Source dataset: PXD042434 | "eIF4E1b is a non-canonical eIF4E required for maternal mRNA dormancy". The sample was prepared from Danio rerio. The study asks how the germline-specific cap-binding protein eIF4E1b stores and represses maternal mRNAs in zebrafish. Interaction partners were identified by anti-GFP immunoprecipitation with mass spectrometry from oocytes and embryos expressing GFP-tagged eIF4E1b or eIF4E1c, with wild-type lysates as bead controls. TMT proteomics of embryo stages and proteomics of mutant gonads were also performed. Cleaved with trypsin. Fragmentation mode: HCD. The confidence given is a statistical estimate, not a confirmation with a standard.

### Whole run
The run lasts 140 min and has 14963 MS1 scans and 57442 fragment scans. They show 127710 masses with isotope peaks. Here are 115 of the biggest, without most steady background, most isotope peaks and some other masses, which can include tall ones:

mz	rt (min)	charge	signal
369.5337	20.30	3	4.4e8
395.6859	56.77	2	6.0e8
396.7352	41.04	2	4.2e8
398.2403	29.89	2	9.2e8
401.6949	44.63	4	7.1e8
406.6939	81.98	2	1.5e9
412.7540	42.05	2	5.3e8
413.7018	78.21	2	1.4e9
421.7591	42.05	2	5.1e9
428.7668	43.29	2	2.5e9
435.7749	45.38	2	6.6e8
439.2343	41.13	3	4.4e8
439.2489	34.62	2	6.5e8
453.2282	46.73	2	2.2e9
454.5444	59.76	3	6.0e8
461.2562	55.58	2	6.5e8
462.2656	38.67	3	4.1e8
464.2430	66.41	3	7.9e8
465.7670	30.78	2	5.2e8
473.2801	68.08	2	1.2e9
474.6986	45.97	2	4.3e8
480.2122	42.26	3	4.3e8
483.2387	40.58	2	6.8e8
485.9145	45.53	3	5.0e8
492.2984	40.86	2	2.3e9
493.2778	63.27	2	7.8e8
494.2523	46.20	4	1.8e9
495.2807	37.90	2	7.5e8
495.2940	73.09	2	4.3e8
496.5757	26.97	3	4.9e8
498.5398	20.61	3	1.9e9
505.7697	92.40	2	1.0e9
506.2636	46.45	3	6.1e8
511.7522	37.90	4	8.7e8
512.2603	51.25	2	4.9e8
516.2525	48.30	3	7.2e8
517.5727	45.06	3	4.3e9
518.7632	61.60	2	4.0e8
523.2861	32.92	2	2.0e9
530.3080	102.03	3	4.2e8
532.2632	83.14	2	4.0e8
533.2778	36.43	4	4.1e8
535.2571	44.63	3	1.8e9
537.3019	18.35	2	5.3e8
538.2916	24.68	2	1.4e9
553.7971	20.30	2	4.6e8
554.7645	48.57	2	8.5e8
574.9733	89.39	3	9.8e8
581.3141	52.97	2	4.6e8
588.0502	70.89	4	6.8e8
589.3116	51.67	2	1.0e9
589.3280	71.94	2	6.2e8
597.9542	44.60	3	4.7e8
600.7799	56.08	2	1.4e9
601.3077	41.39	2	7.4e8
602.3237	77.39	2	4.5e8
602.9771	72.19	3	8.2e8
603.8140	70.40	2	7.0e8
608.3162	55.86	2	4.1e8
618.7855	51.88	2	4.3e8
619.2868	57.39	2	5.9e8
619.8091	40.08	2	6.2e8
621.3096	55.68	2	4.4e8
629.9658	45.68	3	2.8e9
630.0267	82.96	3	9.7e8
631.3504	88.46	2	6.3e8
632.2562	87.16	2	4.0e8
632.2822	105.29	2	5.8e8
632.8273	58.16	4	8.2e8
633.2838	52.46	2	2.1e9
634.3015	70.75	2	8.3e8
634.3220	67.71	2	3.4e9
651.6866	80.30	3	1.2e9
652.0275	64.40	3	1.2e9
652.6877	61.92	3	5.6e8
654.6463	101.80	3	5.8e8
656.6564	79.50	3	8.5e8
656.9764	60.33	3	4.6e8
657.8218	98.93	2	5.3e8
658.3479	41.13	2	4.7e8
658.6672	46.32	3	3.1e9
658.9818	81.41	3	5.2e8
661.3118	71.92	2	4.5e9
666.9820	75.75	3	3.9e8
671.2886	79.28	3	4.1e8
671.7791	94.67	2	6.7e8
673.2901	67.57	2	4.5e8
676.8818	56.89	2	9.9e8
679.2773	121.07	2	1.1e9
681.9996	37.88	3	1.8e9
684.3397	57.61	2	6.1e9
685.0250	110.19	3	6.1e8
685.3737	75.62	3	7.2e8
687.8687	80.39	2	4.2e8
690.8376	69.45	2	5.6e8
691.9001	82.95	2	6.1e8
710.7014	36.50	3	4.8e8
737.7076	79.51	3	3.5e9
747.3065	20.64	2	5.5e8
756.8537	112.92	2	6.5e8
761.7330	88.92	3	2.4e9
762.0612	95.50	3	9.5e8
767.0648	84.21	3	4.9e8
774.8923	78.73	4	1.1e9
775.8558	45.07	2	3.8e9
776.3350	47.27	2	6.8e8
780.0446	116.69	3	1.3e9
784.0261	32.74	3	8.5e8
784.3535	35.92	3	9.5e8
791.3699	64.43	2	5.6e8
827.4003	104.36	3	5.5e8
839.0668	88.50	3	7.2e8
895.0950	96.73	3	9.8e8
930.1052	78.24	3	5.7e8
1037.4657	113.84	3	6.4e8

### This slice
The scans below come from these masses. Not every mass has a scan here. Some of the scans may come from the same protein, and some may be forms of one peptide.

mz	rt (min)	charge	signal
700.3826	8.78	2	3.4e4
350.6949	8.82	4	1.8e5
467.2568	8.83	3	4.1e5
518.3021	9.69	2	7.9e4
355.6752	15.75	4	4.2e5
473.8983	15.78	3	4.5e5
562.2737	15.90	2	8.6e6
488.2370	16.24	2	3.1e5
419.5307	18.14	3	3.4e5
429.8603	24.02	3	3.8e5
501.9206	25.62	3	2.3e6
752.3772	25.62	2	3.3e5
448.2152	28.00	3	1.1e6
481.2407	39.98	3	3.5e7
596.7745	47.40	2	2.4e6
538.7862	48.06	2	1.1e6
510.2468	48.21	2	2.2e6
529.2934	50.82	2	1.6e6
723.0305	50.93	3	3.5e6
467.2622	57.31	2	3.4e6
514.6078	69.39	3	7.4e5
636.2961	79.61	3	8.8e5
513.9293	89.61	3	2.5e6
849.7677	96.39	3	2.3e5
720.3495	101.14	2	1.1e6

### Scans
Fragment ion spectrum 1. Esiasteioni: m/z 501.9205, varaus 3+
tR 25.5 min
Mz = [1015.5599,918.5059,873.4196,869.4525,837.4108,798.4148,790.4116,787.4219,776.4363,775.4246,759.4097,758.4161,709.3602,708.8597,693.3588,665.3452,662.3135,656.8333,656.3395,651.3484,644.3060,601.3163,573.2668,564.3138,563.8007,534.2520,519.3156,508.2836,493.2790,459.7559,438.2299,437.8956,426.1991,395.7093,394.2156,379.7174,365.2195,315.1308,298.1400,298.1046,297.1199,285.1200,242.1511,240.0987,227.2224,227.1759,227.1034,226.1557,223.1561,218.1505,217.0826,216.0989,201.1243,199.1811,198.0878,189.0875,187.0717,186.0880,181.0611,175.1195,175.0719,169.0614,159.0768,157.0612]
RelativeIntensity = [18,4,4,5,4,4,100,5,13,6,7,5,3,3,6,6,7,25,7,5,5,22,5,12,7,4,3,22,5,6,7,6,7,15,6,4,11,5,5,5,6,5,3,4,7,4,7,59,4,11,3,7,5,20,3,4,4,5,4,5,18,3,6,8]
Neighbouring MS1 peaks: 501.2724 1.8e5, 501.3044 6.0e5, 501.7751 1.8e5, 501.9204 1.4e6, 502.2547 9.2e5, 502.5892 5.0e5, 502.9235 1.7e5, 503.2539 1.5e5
Suggested sequence: SSQGEPKPEAQFAK
Est. probability: 0.99
From: Cytochrome c oxidase assembly factor 3 homolog, mitochondrial (coa3a, A8KB87)
Peak assignments:
157.0612: b2-H2O+
159.0768: int(GE-CO)
169.0614: int(GE-H2O)
175.0719: b2+
186.0880: int(QG)
187.0717: int(GE)
198.0878: int(SQ-H2O)
201.1243: y2-NH3+
216.0989: int(SQ)
218.1505: y2+
226.1557: int(PK)
227.1034: int(EP)
285.1200: b3-H2O+
297.1199: int(QGE-H2O)
298.1400: int(PEA)
315.1308: int(QGE)
365.2195: y3+
395.7093: y7++
426.1991: int(PEAQ)
459.7559: y8++
493.2790: y4+
508.2836: y9++
563.8007: y10-H2O++
564.3138: y5+
573.2668: int(PEAQF)
601.3163: y11++
644.3060: int(PEAQFA)
651.3484: int(PKPEAQ)
656.3395: y12-H2O++
656.8333: y12-NH3++
665.3452: y12++
693.3588: y6+
708.8597: y13++
709.3602: y13++ isotope
790.4116: y7+
918.5059: y8+
1015.5599: y9+

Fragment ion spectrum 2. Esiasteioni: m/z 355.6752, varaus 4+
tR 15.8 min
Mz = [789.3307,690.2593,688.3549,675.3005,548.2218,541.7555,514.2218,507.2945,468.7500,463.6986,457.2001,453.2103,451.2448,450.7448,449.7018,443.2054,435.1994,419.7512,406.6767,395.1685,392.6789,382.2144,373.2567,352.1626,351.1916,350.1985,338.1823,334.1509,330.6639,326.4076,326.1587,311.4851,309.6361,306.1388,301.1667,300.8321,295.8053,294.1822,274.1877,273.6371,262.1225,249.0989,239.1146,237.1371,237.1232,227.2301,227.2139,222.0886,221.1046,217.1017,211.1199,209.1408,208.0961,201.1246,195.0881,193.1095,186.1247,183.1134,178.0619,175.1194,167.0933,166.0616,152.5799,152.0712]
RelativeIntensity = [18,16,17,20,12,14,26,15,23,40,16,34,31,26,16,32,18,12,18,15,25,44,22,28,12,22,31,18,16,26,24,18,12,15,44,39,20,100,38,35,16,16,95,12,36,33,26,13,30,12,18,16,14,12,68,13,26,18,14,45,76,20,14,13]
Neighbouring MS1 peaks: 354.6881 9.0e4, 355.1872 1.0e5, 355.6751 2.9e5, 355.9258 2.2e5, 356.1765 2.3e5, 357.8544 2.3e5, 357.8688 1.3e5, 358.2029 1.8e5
Suggested sequence: THVDEHGHNVFK
Est. probability: 0.99
From: DNA replication licensing factor MCM2 (mcm2, A0A0R4IF65)
Peak assignments:
211.1199: a2+
221.1046: b2-H2O+
239.1146: b2+
294.1822: y2+
338.1823: b3+
351.1916: y6++
352.1626: int(HVD)
435.1994: b4-H2O+
453.2103: b4+
457.2001: b8++
507.2945: y4+
514.2218: b9++
541.7555: y9++

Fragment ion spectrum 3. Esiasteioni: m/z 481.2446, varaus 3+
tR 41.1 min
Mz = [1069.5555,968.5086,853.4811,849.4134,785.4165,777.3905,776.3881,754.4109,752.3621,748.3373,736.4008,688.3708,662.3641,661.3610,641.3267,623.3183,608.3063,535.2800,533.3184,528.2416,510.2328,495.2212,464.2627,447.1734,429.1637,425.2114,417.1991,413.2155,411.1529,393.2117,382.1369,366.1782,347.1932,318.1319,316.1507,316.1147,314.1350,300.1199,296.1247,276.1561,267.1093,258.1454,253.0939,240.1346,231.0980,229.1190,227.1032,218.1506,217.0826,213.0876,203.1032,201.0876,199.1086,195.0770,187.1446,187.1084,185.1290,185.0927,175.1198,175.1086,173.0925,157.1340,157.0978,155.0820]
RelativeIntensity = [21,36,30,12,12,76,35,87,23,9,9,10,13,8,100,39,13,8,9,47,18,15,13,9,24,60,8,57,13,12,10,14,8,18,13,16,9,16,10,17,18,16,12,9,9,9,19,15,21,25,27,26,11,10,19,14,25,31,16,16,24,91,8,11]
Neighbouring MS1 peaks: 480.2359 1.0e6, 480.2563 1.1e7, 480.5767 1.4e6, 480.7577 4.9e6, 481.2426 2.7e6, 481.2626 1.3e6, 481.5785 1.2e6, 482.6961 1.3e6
Suggested sequence: AAETTDVILDHEK
Est. probability: 0.99
From: Arginine--tRNA ligase, cytoplasmic (rars1, Q7ZVF4)
Peak assignments:
258.1454: y2-H2O+
276.1561: y2+
300.1199: int(TTD-H2O)
316.1507: int(TDV)
318.1319: int(TTD)
366.1782: int(LDH)
382.1369: int(DHE)
413.2155: y3+
417.1991: int(TTDV)
447.1734: int(ETTD)
495.2212: int(LDHE)
510.2328: y4-H2O+
528.2416: y4+
535.2800: y9++
623.3183: y5-H2O+
641.3267: y5+
736.4008: y6-H2O+
754.4109: y6+
853.4811: y7+
968.5086: y8+
1069.5555: y9+

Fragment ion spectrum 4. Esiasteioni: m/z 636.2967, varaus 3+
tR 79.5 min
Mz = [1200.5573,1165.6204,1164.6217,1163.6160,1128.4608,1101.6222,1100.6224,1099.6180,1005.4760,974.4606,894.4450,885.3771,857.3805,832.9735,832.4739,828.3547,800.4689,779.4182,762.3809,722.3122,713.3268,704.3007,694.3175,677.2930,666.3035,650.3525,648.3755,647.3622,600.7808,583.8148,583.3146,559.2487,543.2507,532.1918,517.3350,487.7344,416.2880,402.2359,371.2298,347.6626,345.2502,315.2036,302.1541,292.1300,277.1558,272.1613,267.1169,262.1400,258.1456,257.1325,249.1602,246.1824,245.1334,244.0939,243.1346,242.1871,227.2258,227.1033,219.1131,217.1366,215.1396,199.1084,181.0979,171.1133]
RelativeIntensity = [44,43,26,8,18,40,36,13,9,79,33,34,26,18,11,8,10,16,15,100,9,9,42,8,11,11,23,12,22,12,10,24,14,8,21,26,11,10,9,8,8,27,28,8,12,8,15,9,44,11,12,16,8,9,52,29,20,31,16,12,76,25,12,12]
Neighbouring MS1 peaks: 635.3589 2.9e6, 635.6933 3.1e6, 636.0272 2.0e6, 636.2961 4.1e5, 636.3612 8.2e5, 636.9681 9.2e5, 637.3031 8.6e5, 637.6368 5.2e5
Suggested sequence: ERGESYYQDMMTAVVK
Est. probability: 0.99
From: Arginine--tRNA ligase, cytoplasmic (rars1, Q7ZVF4)
Peak assignments:
246.1824: y2+
272.1613: int(TAV)
345.2502: y3+
371.2298: int(TAVV)
416.2880: y4+
517.3350: y5+
559.2487: b5+
648.3755: y6+
666.3035: y11-NH3++
694.3175: a6+
704.3007: b6-H2O+
722.3122: b6+
779.4182: y7+
857.3805: a7+
885.3771: b7+
894.4450: y8+
1005.4760: y9-NH3+
1128.4608: b9+
Looks chimeric with: LGMLYMPEPDTHYVDK, 3+, precursor 636.97. Ions: b2+ 171.1133, y2+ 262.1400, b3+ 302.1541, y6+ 762.3809, y8+ 974.4606, y10+ 1200.5573

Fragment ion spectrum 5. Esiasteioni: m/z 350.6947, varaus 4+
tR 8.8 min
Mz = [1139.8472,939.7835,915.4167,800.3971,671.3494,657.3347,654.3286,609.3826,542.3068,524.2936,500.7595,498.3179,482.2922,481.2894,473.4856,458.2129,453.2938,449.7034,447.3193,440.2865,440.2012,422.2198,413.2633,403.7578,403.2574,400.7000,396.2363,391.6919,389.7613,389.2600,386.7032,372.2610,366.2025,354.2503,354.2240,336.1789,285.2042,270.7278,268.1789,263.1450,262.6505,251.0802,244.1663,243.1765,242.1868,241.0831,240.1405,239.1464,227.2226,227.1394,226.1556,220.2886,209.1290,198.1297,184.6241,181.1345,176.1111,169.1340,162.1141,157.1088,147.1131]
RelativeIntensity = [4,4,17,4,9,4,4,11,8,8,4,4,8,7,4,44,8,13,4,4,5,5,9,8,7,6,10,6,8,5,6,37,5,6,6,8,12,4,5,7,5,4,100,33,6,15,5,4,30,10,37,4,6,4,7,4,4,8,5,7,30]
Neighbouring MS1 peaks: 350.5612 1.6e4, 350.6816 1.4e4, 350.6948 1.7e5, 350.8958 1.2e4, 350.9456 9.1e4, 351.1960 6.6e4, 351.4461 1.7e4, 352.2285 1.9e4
Suggested sequence: RKQEEEDIKPK
Est. probability: 0.99
From: DNA topoisomerase I (top1a, Q1ED17)
Peak assignments:
147.1131: y1+
198.1297: b3-H2O++
226.1556: y2-H2O+
227.1394: y2-NH3+
242.1868: int(IK)
243.1765: y4++
244.1663: y2+
262.6505: b4-H2O++
263.1450: b4-NH3++
268.1789: b2-NH3+
285.2042: b2+
336.1789: b5++
354.2503: y3-H2O+
372.2610: y3+
391.6919: b6-H2O++
396.2363: b3-NH3+
400.7000: b6++
413.2633: b3+
449.7034: b7-NH3++
458.2129: b7++
524.2936: b4-H2O+
542.3068: b4+
654.3286: b5-NH3+
671.3494: b5+
800.3971: b6+
915.4167: b7+

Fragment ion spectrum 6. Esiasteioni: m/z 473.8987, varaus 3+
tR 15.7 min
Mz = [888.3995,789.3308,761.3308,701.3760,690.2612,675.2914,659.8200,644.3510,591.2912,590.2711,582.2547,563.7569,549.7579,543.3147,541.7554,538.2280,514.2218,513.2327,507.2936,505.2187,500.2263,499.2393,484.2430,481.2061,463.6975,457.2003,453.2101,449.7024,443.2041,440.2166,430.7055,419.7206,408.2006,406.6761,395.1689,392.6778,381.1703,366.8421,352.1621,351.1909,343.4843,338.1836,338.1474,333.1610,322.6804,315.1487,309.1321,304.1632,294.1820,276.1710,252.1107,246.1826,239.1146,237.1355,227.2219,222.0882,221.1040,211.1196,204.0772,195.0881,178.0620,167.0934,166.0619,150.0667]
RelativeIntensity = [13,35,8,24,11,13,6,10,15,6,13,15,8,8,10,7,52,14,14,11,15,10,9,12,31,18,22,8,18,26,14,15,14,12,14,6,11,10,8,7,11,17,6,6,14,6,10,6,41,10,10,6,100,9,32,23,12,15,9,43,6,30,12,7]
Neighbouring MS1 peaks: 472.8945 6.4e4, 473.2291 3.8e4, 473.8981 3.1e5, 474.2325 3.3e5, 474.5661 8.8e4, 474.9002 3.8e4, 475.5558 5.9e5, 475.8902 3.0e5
Same neutral mass as scan 2, at another charge and at about the same time. The peaks in common include that scan's b3+, b4+, b8++, b9++, y2+, y4+, y6++ and y9++.
Suggested sequence: THVDEHGHNVFK
Est. probability: 0.99
From: DNA replication licensing factor MCM2 (mcm2, A0A0R4IF65)
Peak assignments:
167.0934: int(HG-CO)
195.0881: int(HG)
211.1196: a2+
221.1040: b2-H2O+
237.1355: int(HV)
239.1146: b2+
252.1107: int(HN)
276.1710: y2-H2O+
294.1820: y2+
309.1321: int(GHN)
322.6804: y5++
338.1836: b3+
351.1909: y6++
352.1621: int(HVD)
408.2006: int(GHNV)
419.7206: y7++
440.2166: y11+++
453.2101: b4+
457.2003: b8++
481.2061: int(HVDE)
484.2430: y8++
505.2187: b9-H2O++
507.2936: y4+
514.2218: b9++
541.7554: y9++
563.7569: b10++
582.2547: b5+
591.2912: y10++
644.3510: y5+
659.8200: y11++
701.3760: y6+

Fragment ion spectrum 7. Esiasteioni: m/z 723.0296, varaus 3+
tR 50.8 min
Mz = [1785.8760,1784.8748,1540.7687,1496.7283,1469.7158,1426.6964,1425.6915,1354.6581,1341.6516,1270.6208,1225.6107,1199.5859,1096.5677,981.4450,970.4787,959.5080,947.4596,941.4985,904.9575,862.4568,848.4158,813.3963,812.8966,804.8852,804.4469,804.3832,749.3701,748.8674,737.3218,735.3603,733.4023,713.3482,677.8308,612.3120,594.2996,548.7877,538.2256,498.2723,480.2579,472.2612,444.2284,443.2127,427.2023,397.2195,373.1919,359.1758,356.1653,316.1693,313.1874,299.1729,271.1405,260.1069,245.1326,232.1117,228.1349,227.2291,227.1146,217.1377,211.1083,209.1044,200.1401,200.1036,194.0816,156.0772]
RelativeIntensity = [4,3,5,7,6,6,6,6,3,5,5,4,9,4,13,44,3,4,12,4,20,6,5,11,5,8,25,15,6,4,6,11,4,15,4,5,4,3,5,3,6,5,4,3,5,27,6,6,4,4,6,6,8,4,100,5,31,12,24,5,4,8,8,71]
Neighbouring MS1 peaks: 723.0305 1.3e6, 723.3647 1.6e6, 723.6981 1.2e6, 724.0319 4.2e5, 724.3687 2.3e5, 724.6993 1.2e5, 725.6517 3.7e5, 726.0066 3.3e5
Suggested sequence: unidentified

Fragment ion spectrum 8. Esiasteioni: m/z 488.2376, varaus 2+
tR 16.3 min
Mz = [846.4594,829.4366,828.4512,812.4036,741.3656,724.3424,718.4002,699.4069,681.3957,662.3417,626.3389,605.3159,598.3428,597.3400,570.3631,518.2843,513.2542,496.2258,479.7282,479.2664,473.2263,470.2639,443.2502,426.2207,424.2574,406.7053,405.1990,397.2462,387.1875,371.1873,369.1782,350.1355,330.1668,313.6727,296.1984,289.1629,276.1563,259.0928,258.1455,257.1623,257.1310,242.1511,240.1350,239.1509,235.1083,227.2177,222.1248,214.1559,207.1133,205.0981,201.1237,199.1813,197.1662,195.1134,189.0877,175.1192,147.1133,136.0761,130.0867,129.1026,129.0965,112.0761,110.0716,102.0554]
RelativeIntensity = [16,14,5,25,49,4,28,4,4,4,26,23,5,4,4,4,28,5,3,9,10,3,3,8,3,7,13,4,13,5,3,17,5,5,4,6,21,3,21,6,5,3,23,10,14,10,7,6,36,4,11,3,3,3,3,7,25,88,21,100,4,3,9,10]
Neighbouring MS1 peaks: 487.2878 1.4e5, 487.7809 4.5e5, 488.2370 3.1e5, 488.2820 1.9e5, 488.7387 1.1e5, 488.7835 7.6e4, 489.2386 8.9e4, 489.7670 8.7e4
Suggested sequence: YADLSHNR
Est. probability: 0.99
From: Arginine--tRNA ligase, cytoplasmic (rars1, Q7ZVF4)
Peak assignments:
110.0716: imm H
136.0761: imm Y
175.1192: y1+
201.1237: int(LS)
207.1133: a2+
235.1083: b2+
257.1310: y4++
289.1629: y2+
313.6727: y5++
350.1355: b3+
371.1873: y6++
387.1875: int(ADLS)
406.7053: y7++
426.2207: y3+
479.7282: parent-NH3++
496.2258: y4-NH3+
513.2542: y4+
626.3389: y5+
724.3424: y6-NH3+
741.3656: y6+
812.4036: y7+
Looks chimeric with: KQISIEEK, 2+, precursor 487.78. Ions: y1+ 147.1133, b2+ 257.1623, y2+ 276.1563, y3+ 405.1990, y4+ 518.2843, b5+ 570.3631, y5+ 605.3159, b6+ 699.4069, y6+ 718.4002, b7+ 828.4512, y7+ 846.4594

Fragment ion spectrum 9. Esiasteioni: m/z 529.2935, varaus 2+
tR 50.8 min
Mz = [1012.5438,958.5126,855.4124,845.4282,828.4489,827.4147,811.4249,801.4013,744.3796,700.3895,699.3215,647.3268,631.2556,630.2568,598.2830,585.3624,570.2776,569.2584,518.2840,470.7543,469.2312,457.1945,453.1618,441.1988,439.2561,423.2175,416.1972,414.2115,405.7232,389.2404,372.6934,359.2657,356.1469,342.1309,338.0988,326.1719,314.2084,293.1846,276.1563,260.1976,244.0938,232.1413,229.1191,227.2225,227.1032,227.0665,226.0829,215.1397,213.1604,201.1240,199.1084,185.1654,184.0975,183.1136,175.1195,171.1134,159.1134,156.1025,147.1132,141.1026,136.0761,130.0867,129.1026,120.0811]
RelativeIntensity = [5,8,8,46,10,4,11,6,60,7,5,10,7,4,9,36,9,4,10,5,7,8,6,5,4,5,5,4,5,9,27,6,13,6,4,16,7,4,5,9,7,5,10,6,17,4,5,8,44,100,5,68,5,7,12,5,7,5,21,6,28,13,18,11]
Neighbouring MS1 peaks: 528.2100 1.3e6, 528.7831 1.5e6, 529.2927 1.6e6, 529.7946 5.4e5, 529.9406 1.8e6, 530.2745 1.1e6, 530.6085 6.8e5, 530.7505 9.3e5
Suggested sequence: VLTPEELEK
Est. probability: 0.99
From: Arginine--tRNA ligase, cytoplasmic (rars1, Q7ZVF4)
Peak assignments:
129.1026: y1-H2O+
130.0867: y1-NH3+
147.1132: y1+
171.1134: int(TP-CO)
185.1654: a2+
199.1084: int(TP)
213.1604: b2+
215.1397: int(LT)
227.1032: int(PE)
276.1563: y2+
314.2084: b3+
356.1469: int(PEE)
372.6934: y6++
389.2404: y3+
414.2115: y7-H2O++
423.2175: y7++
457.1945: int(TPEE)
469.2312: int(PEEL)
470.7543: y8-H2O++
518.2840: y4+
647.3268: y5+
744.3796: y6+
827.4147: y7-H2O+
845.4282: y7+
958.5126: y8+

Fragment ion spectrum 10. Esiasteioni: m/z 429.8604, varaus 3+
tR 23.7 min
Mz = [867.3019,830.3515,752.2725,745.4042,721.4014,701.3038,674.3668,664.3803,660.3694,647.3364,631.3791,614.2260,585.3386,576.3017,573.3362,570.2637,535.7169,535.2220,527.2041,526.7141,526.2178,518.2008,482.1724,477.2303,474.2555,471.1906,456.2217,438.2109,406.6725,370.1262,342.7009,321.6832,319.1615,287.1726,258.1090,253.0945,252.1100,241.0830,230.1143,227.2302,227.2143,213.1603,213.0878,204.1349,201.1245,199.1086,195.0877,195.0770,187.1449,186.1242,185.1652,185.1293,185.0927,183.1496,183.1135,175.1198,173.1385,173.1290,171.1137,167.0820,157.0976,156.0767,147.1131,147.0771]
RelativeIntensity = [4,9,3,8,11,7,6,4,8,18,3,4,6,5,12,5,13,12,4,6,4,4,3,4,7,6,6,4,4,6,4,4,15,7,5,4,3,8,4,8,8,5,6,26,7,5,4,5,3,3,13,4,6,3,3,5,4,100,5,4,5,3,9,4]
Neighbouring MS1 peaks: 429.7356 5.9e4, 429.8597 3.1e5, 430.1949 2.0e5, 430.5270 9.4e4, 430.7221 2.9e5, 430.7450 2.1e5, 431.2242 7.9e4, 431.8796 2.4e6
Suggested sequence: SLQEEMNHN(+0.98)GK
Est. probability: 0.99
From: Arginine--tRNA ligase, cytoplasmic (rars1, Q7ZVF4)
Peak assignments:
147.1131: y1+
173.1290: a2+
183.1135: b2-H2O+
186.1242: y2-H2O+
201.1245: b2+
204.1349: y2+
230.1143: int(QE-CO)
252.1100: int(NH)
253.0945: int(HN(+0.98))
258.1090: int(QE)
319.1615: y3+
406.6725: y7-H2O++
438.2109: y4-H2O+
456.2217: y4+
471.1906: y8-H2O++
535.2220: y9-H2O++
535.7169: y9-NH3++
570.2637: y5+
701.3038: y6+
830.3515: y7+

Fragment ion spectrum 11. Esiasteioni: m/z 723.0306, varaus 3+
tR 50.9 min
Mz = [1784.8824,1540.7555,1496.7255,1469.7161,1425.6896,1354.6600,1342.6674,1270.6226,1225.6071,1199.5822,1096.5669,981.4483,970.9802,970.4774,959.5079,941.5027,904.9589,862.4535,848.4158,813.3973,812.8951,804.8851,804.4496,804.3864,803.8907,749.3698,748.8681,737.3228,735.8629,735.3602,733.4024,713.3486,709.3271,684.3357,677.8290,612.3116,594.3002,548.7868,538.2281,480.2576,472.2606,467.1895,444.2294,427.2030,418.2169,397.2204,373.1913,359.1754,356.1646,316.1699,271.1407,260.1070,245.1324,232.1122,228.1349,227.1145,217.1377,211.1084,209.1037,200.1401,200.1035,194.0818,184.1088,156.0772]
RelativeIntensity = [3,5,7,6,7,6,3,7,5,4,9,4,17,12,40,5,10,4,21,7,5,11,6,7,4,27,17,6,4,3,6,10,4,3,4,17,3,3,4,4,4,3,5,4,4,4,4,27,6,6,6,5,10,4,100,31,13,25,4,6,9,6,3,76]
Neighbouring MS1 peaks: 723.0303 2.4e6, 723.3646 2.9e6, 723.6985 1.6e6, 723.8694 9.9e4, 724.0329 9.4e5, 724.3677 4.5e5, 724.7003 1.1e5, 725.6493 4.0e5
Suggested sequence: no peptide assigned

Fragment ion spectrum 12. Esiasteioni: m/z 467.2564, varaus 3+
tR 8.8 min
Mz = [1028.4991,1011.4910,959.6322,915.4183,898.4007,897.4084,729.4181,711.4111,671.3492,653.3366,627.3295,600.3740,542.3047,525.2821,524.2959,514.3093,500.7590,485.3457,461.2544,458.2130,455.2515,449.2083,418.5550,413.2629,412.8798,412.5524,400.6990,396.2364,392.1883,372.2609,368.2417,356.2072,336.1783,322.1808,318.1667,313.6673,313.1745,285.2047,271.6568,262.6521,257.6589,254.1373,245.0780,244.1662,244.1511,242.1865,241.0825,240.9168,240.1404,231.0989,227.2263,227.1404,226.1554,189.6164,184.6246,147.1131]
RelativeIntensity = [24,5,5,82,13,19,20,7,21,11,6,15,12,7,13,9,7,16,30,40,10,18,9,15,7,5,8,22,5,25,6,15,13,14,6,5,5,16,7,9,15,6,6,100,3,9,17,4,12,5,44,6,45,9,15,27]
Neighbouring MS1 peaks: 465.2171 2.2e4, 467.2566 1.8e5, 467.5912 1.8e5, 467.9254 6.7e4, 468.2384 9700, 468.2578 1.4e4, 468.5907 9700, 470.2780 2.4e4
The same neutral mass as scan 5, at another charge and at about the same time. The peaks in common include that scan's b5+, b5++, b6++, b7+, b7++, y1+, y2+ and y3+.
Suggested sequence: RKQEEEDIKPK
Est. probability: 0.99
From: DNA topoisomerase I (top1a, Q1ED17)
Peak assignments:
147.1131: y1+
226.1554: y2-H2O+
227.1404: y2-NH3+
242.1865: int(IK)
244.1662: y2+
245.0780: int(ED)
262.6521: b4-H2O++
271.6568: b4++
285.2047: b2+
336.1783: b5++
356.2072: y6-H2O++
372.2609: y3+
392.1883: b6-NH3++
396.2364: b3-NH3+
400.6990: b6++
413.2629: b3+
449.2083: b7-H2O++
458.2130: b7++
461.2544: parent-H2O+++
485.3457: y4+
514.3093: a4+
524.2959: b4-H2O+
525.2821: b4-NH3+
542.3047: b4+
600.3740: y5+
627.3295: b10++
653.3366: b5-H2O+
671.3492: b5+
711.4111: y6-H2O+
729.4181: y6+
897.4084: b7-H2O+
898.4007: b7-NH3+
915.4183: b7+
1028.4991: b8+

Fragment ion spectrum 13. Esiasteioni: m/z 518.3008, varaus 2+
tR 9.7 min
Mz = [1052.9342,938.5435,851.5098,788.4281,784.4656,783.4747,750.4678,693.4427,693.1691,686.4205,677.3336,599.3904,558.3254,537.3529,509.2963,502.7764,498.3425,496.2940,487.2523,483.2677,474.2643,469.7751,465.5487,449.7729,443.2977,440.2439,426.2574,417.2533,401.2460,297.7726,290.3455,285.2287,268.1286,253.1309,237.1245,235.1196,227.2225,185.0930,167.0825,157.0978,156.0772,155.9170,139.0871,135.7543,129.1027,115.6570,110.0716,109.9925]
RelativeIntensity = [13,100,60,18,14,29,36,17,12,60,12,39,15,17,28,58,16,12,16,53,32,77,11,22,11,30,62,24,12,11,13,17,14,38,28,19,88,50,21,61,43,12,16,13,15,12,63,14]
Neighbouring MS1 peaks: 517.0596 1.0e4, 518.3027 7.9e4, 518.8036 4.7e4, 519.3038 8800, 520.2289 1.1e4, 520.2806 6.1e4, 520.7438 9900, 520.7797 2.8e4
Suggested sequence: none found

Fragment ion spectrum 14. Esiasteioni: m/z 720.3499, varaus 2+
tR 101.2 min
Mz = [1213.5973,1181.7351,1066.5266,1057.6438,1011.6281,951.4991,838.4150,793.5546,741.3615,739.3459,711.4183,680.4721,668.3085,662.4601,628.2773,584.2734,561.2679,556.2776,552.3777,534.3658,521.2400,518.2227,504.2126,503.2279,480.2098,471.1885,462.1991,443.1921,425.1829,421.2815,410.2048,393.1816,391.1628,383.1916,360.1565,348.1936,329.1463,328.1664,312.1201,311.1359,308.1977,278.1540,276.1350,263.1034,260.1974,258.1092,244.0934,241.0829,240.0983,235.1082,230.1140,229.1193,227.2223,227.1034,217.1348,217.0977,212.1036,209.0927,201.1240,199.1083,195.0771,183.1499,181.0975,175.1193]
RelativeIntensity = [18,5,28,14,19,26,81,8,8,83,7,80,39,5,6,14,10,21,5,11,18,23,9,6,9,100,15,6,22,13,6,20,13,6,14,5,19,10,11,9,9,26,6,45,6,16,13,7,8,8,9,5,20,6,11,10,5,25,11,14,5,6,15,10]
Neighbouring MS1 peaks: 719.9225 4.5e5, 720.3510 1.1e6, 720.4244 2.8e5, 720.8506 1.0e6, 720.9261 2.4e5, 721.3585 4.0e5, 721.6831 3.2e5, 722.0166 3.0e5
Suggested sequence: EPFDIVAFQDMK
Est. probability: 0.99
From: Si:ch211-197h24.6 (si:ch211-197h24.6, E9QIZ1)
Peak assignments:
199.1083: a2+
201.1240: int(DI-CO)
209.0927: b2-H2O+
227.1034: b2+
229.1193: int(DI)
235.1082: int(FD-CO)
244.0934: int(QD)
263.1034: int(FD)
276.1350: int(FQ)
278.1540: y2+
360.1565: int(PFD)
391.1628: int(FQD)
393.1816: y3+
462.1991: int(AFQD)
471.1885: b4-H2O+
503.2279: y4-H2O+
504.2126: y4-NH3+
521.2400: y4+
584.2734: b5-H2O+
668.3085: y5+
739.3459: y6+
838.4150: y7+
951.4991: y8+
1066.5266: y9+
1213.5973: y10+

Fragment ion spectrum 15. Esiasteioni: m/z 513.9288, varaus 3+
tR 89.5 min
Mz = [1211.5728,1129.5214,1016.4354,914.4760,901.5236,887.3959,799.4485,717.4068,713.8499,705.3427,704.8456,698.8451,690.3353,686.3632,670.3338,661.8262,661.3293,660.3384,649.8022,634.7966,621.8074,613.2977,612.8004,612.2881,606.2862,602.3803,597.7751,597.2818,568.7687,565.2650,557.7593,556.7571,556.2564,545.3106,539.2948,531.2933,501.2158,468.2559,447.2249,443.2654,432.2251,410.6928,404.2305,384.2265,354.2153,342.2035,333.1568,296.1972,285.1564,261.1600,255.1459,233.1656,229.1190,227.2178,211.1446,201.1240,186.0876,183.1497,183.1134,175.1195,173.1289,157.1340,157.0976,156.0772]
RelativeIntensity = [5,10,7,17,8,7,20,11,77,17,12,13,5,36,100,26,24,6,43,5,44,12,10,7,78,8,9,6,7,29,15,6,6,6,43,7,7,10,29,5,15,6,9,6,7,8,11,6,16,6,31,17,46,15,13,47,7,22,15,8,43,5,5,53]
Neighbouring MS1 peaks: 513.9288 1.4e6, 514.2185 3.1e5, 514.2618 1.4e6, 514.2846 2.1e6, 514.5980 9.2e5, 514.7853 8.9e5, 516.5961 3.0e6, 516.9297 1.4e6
Suggested sequence: LSPNAEEVATFFSK
Est. probability: 0.90
From: DNA topoisomerase I (top1a, Q1ED17)
Peak assignments:
173.1289: a2+
183.1134: b2-H2O+
201.1240: b2+
447.2249: y12+++
612.8004: y11-H2O++
613.2977: y11-NH3++
621.8074: y11++
661.3293: y12-H2O++
661.8262: y12-NH3++
670.3338: y12++
704.8456: y13-H2O++
705.3427: y13-NH3++
713.8499: y13++

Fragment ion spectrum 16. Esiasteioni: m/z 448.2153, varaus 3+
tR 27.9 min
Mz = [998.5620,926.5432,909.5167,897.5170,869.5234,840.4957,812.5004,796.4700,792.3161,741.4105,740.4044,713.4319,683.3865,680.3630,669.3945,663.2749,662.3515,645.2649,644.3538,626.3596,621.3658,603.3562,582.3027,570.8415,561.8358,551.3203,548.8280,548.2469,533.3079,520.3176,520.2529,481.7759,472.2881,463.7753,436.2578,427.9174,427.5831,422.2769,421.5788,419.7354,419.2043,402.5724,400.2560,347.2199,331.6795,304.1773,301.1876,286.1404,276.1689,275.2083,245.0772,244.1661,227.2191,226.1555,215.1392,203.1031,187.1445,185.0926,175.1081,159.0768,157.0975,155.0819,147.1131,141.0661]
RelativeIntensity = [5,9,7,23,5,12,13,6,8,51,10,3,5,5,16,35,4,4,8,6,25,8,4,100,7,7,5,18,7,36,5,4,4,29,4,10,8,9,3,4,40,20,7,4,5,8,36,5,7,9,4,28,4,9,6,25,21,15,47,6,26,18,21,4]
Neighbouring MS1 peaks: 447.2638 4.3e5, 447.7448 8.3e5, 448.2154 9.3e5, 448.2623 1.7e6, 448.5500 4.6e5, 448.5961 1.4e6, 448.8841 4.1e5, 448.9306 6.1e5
Suggested sequence: RFDEDEEFKK
Est. probability: 0.99
From: Arginine--tRNA ligase, cytoplasmic (rars1, Q7ZVF4)
Peak assignments:
147.1131: y1+
275.2083: y2+
304.1773: b2+
331.6795: y5-H2O++
419.2043: b3+
422.2769: y3+
520.2529: a4+
533.3079: y4-H2O+
548.2469: b4+
551.3203: y4+
645.2649: b5-H2O+
662.3515: y5-H2O+
663.2749: b5+
680.3630: y5+
792.3161: b6+
Looks chimeric with: TTTITRPTAVGPK, 3+, precursor 448.26. Ions: b2+ 203.1031, y2+ 244.1661, y3+ 301.1876, y4+ 400.2560, y7+ 669.3945, y9+ 926.5432

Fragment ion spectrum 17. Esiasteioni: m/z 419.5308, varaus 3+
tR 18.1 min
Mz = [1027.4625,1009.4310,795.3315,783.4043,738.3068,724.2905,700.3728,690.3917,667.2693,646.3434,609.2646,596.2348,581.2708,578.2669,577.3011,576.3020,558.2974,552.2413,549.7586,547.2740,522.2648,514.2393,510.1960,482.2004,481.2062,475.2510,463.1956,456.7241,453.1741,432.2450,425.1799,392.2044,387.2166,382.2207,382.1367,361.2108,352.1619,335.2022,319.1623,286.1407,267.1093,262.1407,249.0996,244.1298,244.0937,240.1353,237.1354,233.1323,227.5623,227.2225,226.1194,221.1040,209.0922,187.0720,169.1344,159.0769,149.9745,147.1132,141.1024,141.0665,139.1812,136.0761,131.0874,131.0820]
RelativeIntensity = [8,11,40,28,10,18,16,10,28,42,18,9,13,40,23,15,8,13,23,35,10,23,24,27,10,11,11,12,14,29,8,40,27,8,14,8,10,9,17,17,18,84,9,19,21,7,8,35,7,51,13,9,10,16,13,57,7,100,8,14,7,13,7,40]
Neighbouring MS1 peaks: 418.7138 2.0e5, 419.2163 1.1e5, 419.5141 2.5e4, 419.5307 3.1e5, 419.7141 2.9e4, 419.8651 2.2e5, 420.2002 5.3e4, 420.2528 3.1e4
Suggested sequence: TGADEHVDAVDK
Est. probability: 0.99
From: Alanyl-tRNA editing protein Aarsd1 (aarsd1, Q6DEJ5)
Peak assignments:
131.0820: a2+
141.0665: b2-H2O+
147.1132: y1+
159.0769: b2+
187.0720: int(AD)
237.1354: int(HV)
244.0937: int(GAD)
244.1298: y2-H2O+
249.0996: int(EH-H2O)
262.1407: y2+
267.1093: int(EH)
286.1407: int(VDA)
352.1619: int(HVD)
361.2108: y3+
382.1367: int(DEH)
392.2044: y7++
432.2450: y4+
453.1741: int(ADEH)
456.7241: y8++
481.2062: int(DEHV)
514.2393: y9++
547.2740: y5+
549.7586: y10++
578.2669: y11++
646.3434: y6+
783.4043: y7+
1027.4625: y9+

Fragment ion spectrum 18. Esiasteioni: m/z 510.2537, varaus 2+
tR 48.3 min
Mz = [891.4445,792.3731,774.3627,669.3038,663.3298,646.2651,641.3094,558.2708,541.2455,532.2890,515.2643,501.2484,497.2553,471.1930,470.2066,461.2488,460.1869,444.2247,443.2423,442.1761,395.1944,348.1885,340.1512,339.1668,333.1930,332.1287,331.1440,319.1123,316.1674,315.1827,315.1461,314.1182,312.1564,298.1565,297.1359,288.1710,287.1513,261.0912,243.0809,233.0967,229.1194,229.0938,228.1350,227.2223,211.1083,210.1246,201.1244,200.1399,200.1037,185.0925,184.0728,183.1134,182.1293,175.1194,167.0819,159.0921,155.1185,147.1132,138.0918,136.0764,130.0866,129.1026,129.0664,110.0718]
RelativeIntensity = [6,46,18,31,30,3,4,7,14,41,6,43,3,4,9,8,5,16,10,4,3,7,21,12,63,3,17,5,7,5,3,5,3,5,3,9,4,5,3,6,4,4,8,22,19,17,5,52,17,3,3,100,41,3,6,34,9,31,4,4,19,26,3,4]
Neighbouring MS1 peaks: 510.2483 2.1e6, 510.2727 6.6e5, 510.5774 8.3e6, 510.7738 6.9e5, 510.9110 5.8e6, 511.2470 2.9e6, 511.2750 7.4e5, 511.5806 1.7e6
Suggested sequence: QVEMAQWK
Est. probability: 0.99
From: Cytochrome c oxidase assembly factor 3 homolog, mitochondrial (coa3a, A8KB87)
Peak assignments:
129.1026: y1-H2O+
130.0866: y1-NH3+
147.1132: y1+
159.0921: imm W
200.1037: int(AQ)
200.1399: a2+
201.1244: int(VE-CO)
210.1246: b2-H2O+
211.1083: b2-NH3+
228.1350: b2+
229.1194: int(VE)
233.0967: int(EM-CO)
243.0809: int(EM-H2O)
261.0912: int(EM)
287.1513: int(QW-CO)
314.1182: int(EMA-H2O)
315.1461: int(QW)
315.1827: y2-H2O+
316.1674: y2-NH3+
331.1440: int(MAQ)
332.1287: int(EMA)
333.1930: y2+
339.1668: b3-H2O+
340.1512: b3-NH3+
443.2423: y3-H2O+
444.2247: y3-NH3+
460.1869: int(EMAQ)
461.2488: y3+
470.2066: b4-H2O+
471.1930: b4-NH3+
501.2484: parent-H2O++
515.2643: y4-NH3+
532.2890: y4+
541.2455: b5-H2O+
663.3298: y5+
669.3038: b6-H2O+
774.3627: y6-H2O+
792.3731: y6+
891.4445: y7+

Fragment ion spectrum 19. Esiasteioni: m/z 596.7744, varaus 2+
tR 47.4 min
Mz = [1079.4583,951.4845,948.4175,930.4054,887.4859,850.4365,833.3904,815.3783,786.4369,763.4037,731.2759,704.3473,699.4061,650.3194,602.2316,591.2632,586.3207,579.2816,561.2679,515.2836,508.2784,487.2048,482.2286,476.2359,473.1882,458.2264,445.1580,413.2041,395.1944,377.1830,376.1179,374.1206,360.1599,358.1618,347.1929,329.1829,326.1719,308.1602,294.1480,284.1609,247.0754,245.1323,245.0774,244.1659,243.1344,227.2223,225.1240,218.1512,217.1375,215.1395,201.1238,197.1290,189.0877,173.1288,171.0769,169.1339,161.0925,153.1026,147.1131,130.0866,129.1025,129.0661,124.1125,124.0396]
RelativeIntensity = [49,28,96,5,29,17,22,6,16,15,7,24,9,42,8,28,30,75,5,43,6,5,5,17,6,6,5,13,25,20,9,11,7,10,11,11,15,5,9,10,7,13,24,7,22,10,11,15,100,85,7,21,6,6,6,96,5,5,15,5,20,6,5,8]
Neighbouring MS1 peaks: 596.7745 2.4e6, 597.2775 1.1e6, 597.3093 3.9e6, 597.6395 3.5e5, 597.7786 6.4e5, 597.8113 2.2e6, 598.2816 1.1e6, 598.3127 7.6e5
Suggested sequence: IMDEIDEEAK
Est. probability: 0.99
From: Cytochrome c oxidase assembly factor 3 homolog, mitochondrial (coa3a, A8KB87)
Peak assignments:
129.1025: y1-H2O+
130.0866: y1-NH3+
147.1131: y1+
201.1238: y2-NH3+
217.1375: a2+
218.1512: y2+
245.1323: b2+
329.1829: y3-H2O+
347.1929: y3+
358.1618: int(DEI)
360.1599: b3+
374.1206: int(DEE)
376.1179: int(MDE)
445.1580: int(DEEA)
458.2264: y4-H2O+
473.1882: int(DEID)
476.2359: y4+
487.2048: int(EIDE)
591.2632: y5+
704.3473: y6+
815.3783: y7-H2O+
833.3904: y7+
930.4054: y8-H2O+
948.4175: y8+
1079.4583: y9+
Looks chimeric with: EITSLAPSTM(+15.99)K, 2+, precursor 597.31. Ions: b2+ 243.1344, y2+ 294.1480, y3+ 395.1944, y4+ 482.2286, y5+ 579.2816, y6+ 650.3194, y7+ 763.4037, y8+ 850.4365, y9+ 951.4845

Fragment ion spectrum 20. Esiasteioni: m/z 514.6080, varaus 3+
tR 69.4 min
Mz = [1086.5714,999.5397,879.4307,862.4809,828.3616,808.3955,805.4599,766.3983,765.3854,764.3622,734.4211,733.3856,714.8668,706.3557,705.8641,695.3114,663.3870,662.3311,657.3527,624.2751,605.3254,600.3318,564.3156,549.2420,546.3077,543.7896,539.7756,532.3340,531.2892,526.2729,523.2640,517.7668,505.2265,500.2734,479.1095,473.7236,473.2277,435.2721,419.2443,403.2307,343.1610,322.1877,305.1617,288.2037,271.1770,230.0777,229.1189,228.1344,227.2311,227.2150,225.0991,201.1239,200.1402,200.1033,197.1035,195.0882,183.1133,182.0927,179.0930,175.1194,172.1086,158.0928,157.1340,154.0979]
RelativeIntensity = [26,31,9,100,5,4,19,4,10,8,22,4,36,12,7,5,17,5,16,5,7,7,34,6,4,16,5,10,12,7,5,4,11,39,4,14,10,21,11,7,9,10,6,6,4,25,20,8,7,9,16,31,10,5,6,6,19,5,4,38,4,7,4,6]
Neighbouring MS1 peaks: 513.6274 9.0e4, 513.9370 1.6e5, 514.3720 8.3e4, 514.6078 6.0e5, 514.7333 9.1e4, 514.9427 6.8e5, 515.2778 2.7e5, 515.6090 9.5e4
Suggested sequence: LDNLSHGAAVELFR
Est. probability: 0.99
From: Synaptojanin-2-binding protein isoform X1 (synj2bp, A0AC58H0E5)
Peak assignments:
158.0928: y1-NH3+
175.1194: y1+
195.0882: int(HG)
197.1035: int(SH-CO)
200.1033: int(GAA)
200.1402: int(NL-CO)
201.1239: a2+
225.0991: int(SH)
228.1344: int(NL)
229.1189: b2+
230.0777: int(DN)
305.1617: y2-NH3+
322.1877: y2+
343.1610: b3+
403.2307: y7++
435.2721: y3+
500.2734: y9++
543.7896: y10++
546.3077: y4-H2O+
564.3156: y4+
600.3318: y11++
657.3527: y12++
662.3311: b6-H2O+
663.3870: y5+
705.8641: y13-H2O++
706.3557: y13-NH3++
714.8668: y13++
734.4211: y6+
805.4599: y7+
808.3955: b8+
862.4809: y8+
879.4307: b9+
999.5397: y9+
1086.5714: y10+

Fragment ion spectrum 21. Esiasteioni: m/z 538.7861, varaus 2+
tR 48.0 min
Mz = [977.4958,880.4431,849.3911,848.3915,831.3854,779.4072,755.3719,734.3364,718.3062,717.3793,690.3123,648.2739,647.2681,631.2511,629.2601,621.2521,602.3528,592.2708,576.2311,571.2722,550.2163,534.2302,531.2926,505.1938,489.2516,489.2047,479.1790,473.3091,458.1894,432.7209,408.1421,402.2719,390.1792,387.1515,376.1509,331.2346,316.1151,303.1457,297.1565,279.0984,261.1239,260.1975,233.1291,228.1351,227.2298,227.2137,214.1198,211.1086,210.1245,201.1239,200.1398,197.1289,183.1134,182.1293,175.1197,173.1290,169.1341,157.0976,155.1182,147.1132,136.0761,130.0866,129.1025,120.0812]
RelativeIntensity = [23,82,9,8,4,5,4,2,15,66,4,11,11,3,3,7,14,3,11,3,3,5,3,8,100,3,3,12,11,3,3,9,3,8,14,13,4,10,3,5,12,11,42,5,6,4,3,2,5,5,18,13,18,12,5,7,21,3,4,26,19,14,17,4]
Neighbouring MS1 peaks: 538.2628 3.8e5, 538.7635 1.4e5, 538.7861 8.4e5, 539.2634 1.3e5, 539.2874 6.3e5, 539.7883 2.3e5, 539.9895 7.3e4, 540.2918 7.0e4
Suggested sequence: VPYDEAAALK
Est. probability: 0.99
From: Si:ch211-197h24.6 (si:ch211-197h24.6, E9QIZ1)
Peak assignments:
129.1025: y1-H2O+
130.0866: y1-NH3+
136.0761: imm Y
147.1132: y1+
169.1341: a2+
197.1289: b2+
214.1198: int(AAA)
233.1291: int(PY-CO)
260.1975: y2+
261.1239: int(PY)
279.0984: int(YD)
316.1151: int(DEA)
331.2346: y3+
376.1509: int(PYD)
387.1515: int(DEAA)
402.2719: y4+
408.1421: int(YDE)
473.3091: y5+
479.1790: int(YDEA)
489.2516: y9++
505.1938: int(PYDE)
576.2311: int(PYDEA)
602.3528: y6+
647.2681: int(PYDEAA)
717.3793: y7+
880.4431: y8+
977.4958: y9+

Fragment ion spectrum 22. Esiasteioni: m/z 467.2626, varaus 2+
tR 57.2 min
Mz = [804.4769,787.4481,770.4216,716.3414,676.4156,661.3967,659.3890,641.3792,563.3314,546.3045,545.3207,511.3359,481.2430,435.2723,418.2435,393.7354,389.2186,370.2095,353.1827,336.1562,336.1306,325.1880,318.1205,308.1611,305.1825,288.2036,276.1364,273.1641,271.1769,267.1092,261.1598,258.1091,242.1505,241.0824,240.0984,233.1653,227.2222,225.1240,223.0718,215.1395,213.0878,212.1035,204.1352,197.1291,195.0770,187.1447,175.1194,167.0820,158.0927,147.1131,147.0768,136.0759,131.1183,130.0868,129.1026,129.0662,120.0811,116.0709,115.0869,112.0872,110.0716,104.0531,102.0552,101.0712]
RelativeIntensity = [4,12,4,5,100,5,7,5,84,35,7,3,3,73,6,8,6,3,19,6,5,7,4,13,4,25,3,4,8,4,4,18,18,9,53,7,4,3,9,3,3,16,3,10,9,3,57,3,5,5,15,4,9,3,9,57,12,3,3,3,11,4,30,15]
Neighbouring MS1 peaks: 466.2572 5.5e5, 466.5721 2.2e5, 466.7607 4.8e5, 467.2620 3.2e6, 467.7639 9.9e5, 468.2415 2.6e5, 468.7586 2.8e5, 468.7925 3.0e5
Suggested sequence: EQLQFIR
Est. probability: 0.99
From: Cytochrome c oxidase assembly factor 3 homolog, mitochondrial (coa3a, A8KB87)
Peak assignments:
101.0712: imm Q
102.0552: a1+
112.0872: imm R-NH3
120.0811: imm F
158.0927: y1-NH3+
175.1194: y1+
233.1653: int(FI-CO)
240.0984: b2-H2O+
241.0824: b2-NH3+
242.1505: int(QL)
258.1091: b2+
261.1598: int(FI)
271.1769: y2-NH3+
276.1364: int(QF)
288.2036: y2+
353.1827: b3-H2O+
370.2095: int(QLQ)
389.2186: int(LQF)
418.2435: y3-NH3+
435.2723: y3+
481.2430: b4-H2O+
545.3207: y4-H2O+
546.3045: y4-NH3+
563.3314: y4+
659.3890: y5-NH3+
676.4156: y5+
787.4481: y6-NH3+
804.4769: y6+

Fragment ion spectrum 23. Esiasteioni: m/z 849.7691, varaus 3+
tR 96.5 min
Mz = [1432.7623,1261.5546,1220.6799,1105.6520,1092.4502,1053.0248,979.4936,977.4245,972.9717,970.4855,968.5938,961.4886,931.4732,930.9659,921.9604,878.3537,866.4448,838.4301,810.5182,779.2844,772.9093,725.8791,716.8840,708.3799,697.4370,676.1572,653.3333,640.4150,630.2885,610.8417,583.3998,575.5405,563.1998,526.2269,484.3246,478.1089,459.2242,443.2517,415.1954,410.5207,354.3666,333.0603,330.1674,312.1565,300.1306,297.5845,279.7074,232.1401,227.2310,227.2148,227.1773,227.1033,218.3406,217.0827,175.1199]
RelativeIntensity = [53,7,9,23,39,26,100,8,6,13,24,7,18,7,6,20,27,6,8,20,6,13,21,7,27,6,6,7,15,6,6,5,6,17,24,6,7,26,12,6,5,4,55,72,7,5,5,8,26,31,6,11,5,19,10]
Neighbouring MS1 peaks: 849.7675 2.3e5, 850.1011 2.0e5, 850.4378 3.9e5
Suggested sequence: DTILFPEGGGQPDDHGTIGGVPVLR
Est. probability: 0.99
From: Alanyl-tRNA editing protein Aarsd1 (aarsd1, Q6DEJ5)
Peak assignments:
175.1199: y1+
217.0827: b2+
227.1033: int(PE)
227.1773: int(IL)
300.1306: int(GGGQ)
312.1565: b3-H2O+
330.1674: b3+
443.2517: b4+
484.3246: y4+
526.2269: int(PEGGGQ)
583.3998: y5+
610.8417: y12++
640.4150: y6+
697.4370: y7+
716.8840: y14++
810.5182: y8+
866.4448: y18++
921.9604: y19-H2O++
930.9659: y19++
968.5938: y10+
970.4855: y20-H2O++
979.4936: y20++
1053.0248: y21++
1105.6520: y11+
1220.6799: y12+
1432.7623: y14+

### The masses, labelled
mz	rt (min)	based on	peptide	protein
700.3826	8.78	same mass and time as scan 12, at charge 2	RKQEEEDIKPK	top1a
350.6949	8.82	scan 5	RKQEEEDIKPK	top1a
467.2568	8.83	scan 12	RKQEEEDIKPK	top1a
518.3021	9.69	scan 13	unknown	-
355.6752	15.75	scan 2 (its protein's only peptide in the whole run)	THVDEHGHNVFK	mcm2 (rests on one peptide)
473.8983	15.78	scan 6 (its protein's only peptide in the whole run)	THVDEHGHNVFK	mcm2 (rests on one peptide)
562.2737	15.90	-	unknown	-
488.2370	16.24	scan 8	YADLSHNR	rars1
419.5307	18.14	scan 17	TGADEHVDAVDK	aarsd1
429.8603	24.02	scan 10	SLQEEMNHN(+0.98)GK	rars1
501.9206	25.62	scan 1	SSQGEPKPEAQFAK	coa3a
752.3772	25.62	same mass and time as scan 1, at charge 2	SSQGEPKPEAQFAK	coa3a
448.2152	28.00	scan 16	RFDEDEEFKK	rars1
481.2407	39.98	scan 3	AAETTDVILDHEK	rars1
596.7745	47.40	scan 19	IMDEIDEEAK	coa3a
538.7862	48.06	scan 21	VPYDEAAALK	si:ch211-197h24.6
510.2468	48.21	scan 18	QVEMAQWK	coa3a
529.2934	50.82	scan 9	VLTPEELEK	rars1
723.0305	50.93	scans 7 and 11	unknown	-
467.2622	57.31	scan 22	EQLQFIR	coa3a
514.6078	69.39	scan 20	LDNLSHGAAVELFR	synj2bp
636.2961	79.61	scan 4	ERGESYYQDMMTAVVK	rars1
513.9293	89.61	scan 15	LSPNAEEVATFFSK	top1a
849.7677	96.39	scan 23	DTILFPEGGGQPDDHGTIGGVPVLR	aarsd1
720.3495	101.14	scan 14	EPFDIVAFQDMK	si:ch211-197h24.6

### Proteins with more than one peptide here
- Scans 1, 18, 19 and 22: 4 peptides of Cytochrome c oxidase assembly factor 3 homolog, mitochondrial (coa3a, A8KB87). These scans cover residues 2-15, 27-41 and 78-87 of its 96 residues.
- Scans 3, 4, 8, 9, 10 and 16: 6 peptides of Arginine--tRNA ligase, cytoplasmic (rars1, Q7ZVF4). These scans cover residues 62-72, 280-289, 333-348, 486-494, 506-513 and 559-571 of its 661 residues.
- Scans 5, 12 and 15: 2 peptides of DNA topoisomerase I (top1a, Q1ED17). These scans cover residues 160-170 and 242-255 of its 758 residues.
- Scans 14 and 21: 2 peptides of Si:ch211-197h24.6 (si:ch211-197h24.6, E9QIZ1). These scans cover residues 117-126 and 156-167 of its 391 residues.
- Scans 17 and 23: 2 peptides of Alanyl-tRNA editing protein Aarsd1 (aarsd1, Q6DEJ5). These scans cover residues 46-70 and 265-276 of its 412 residues.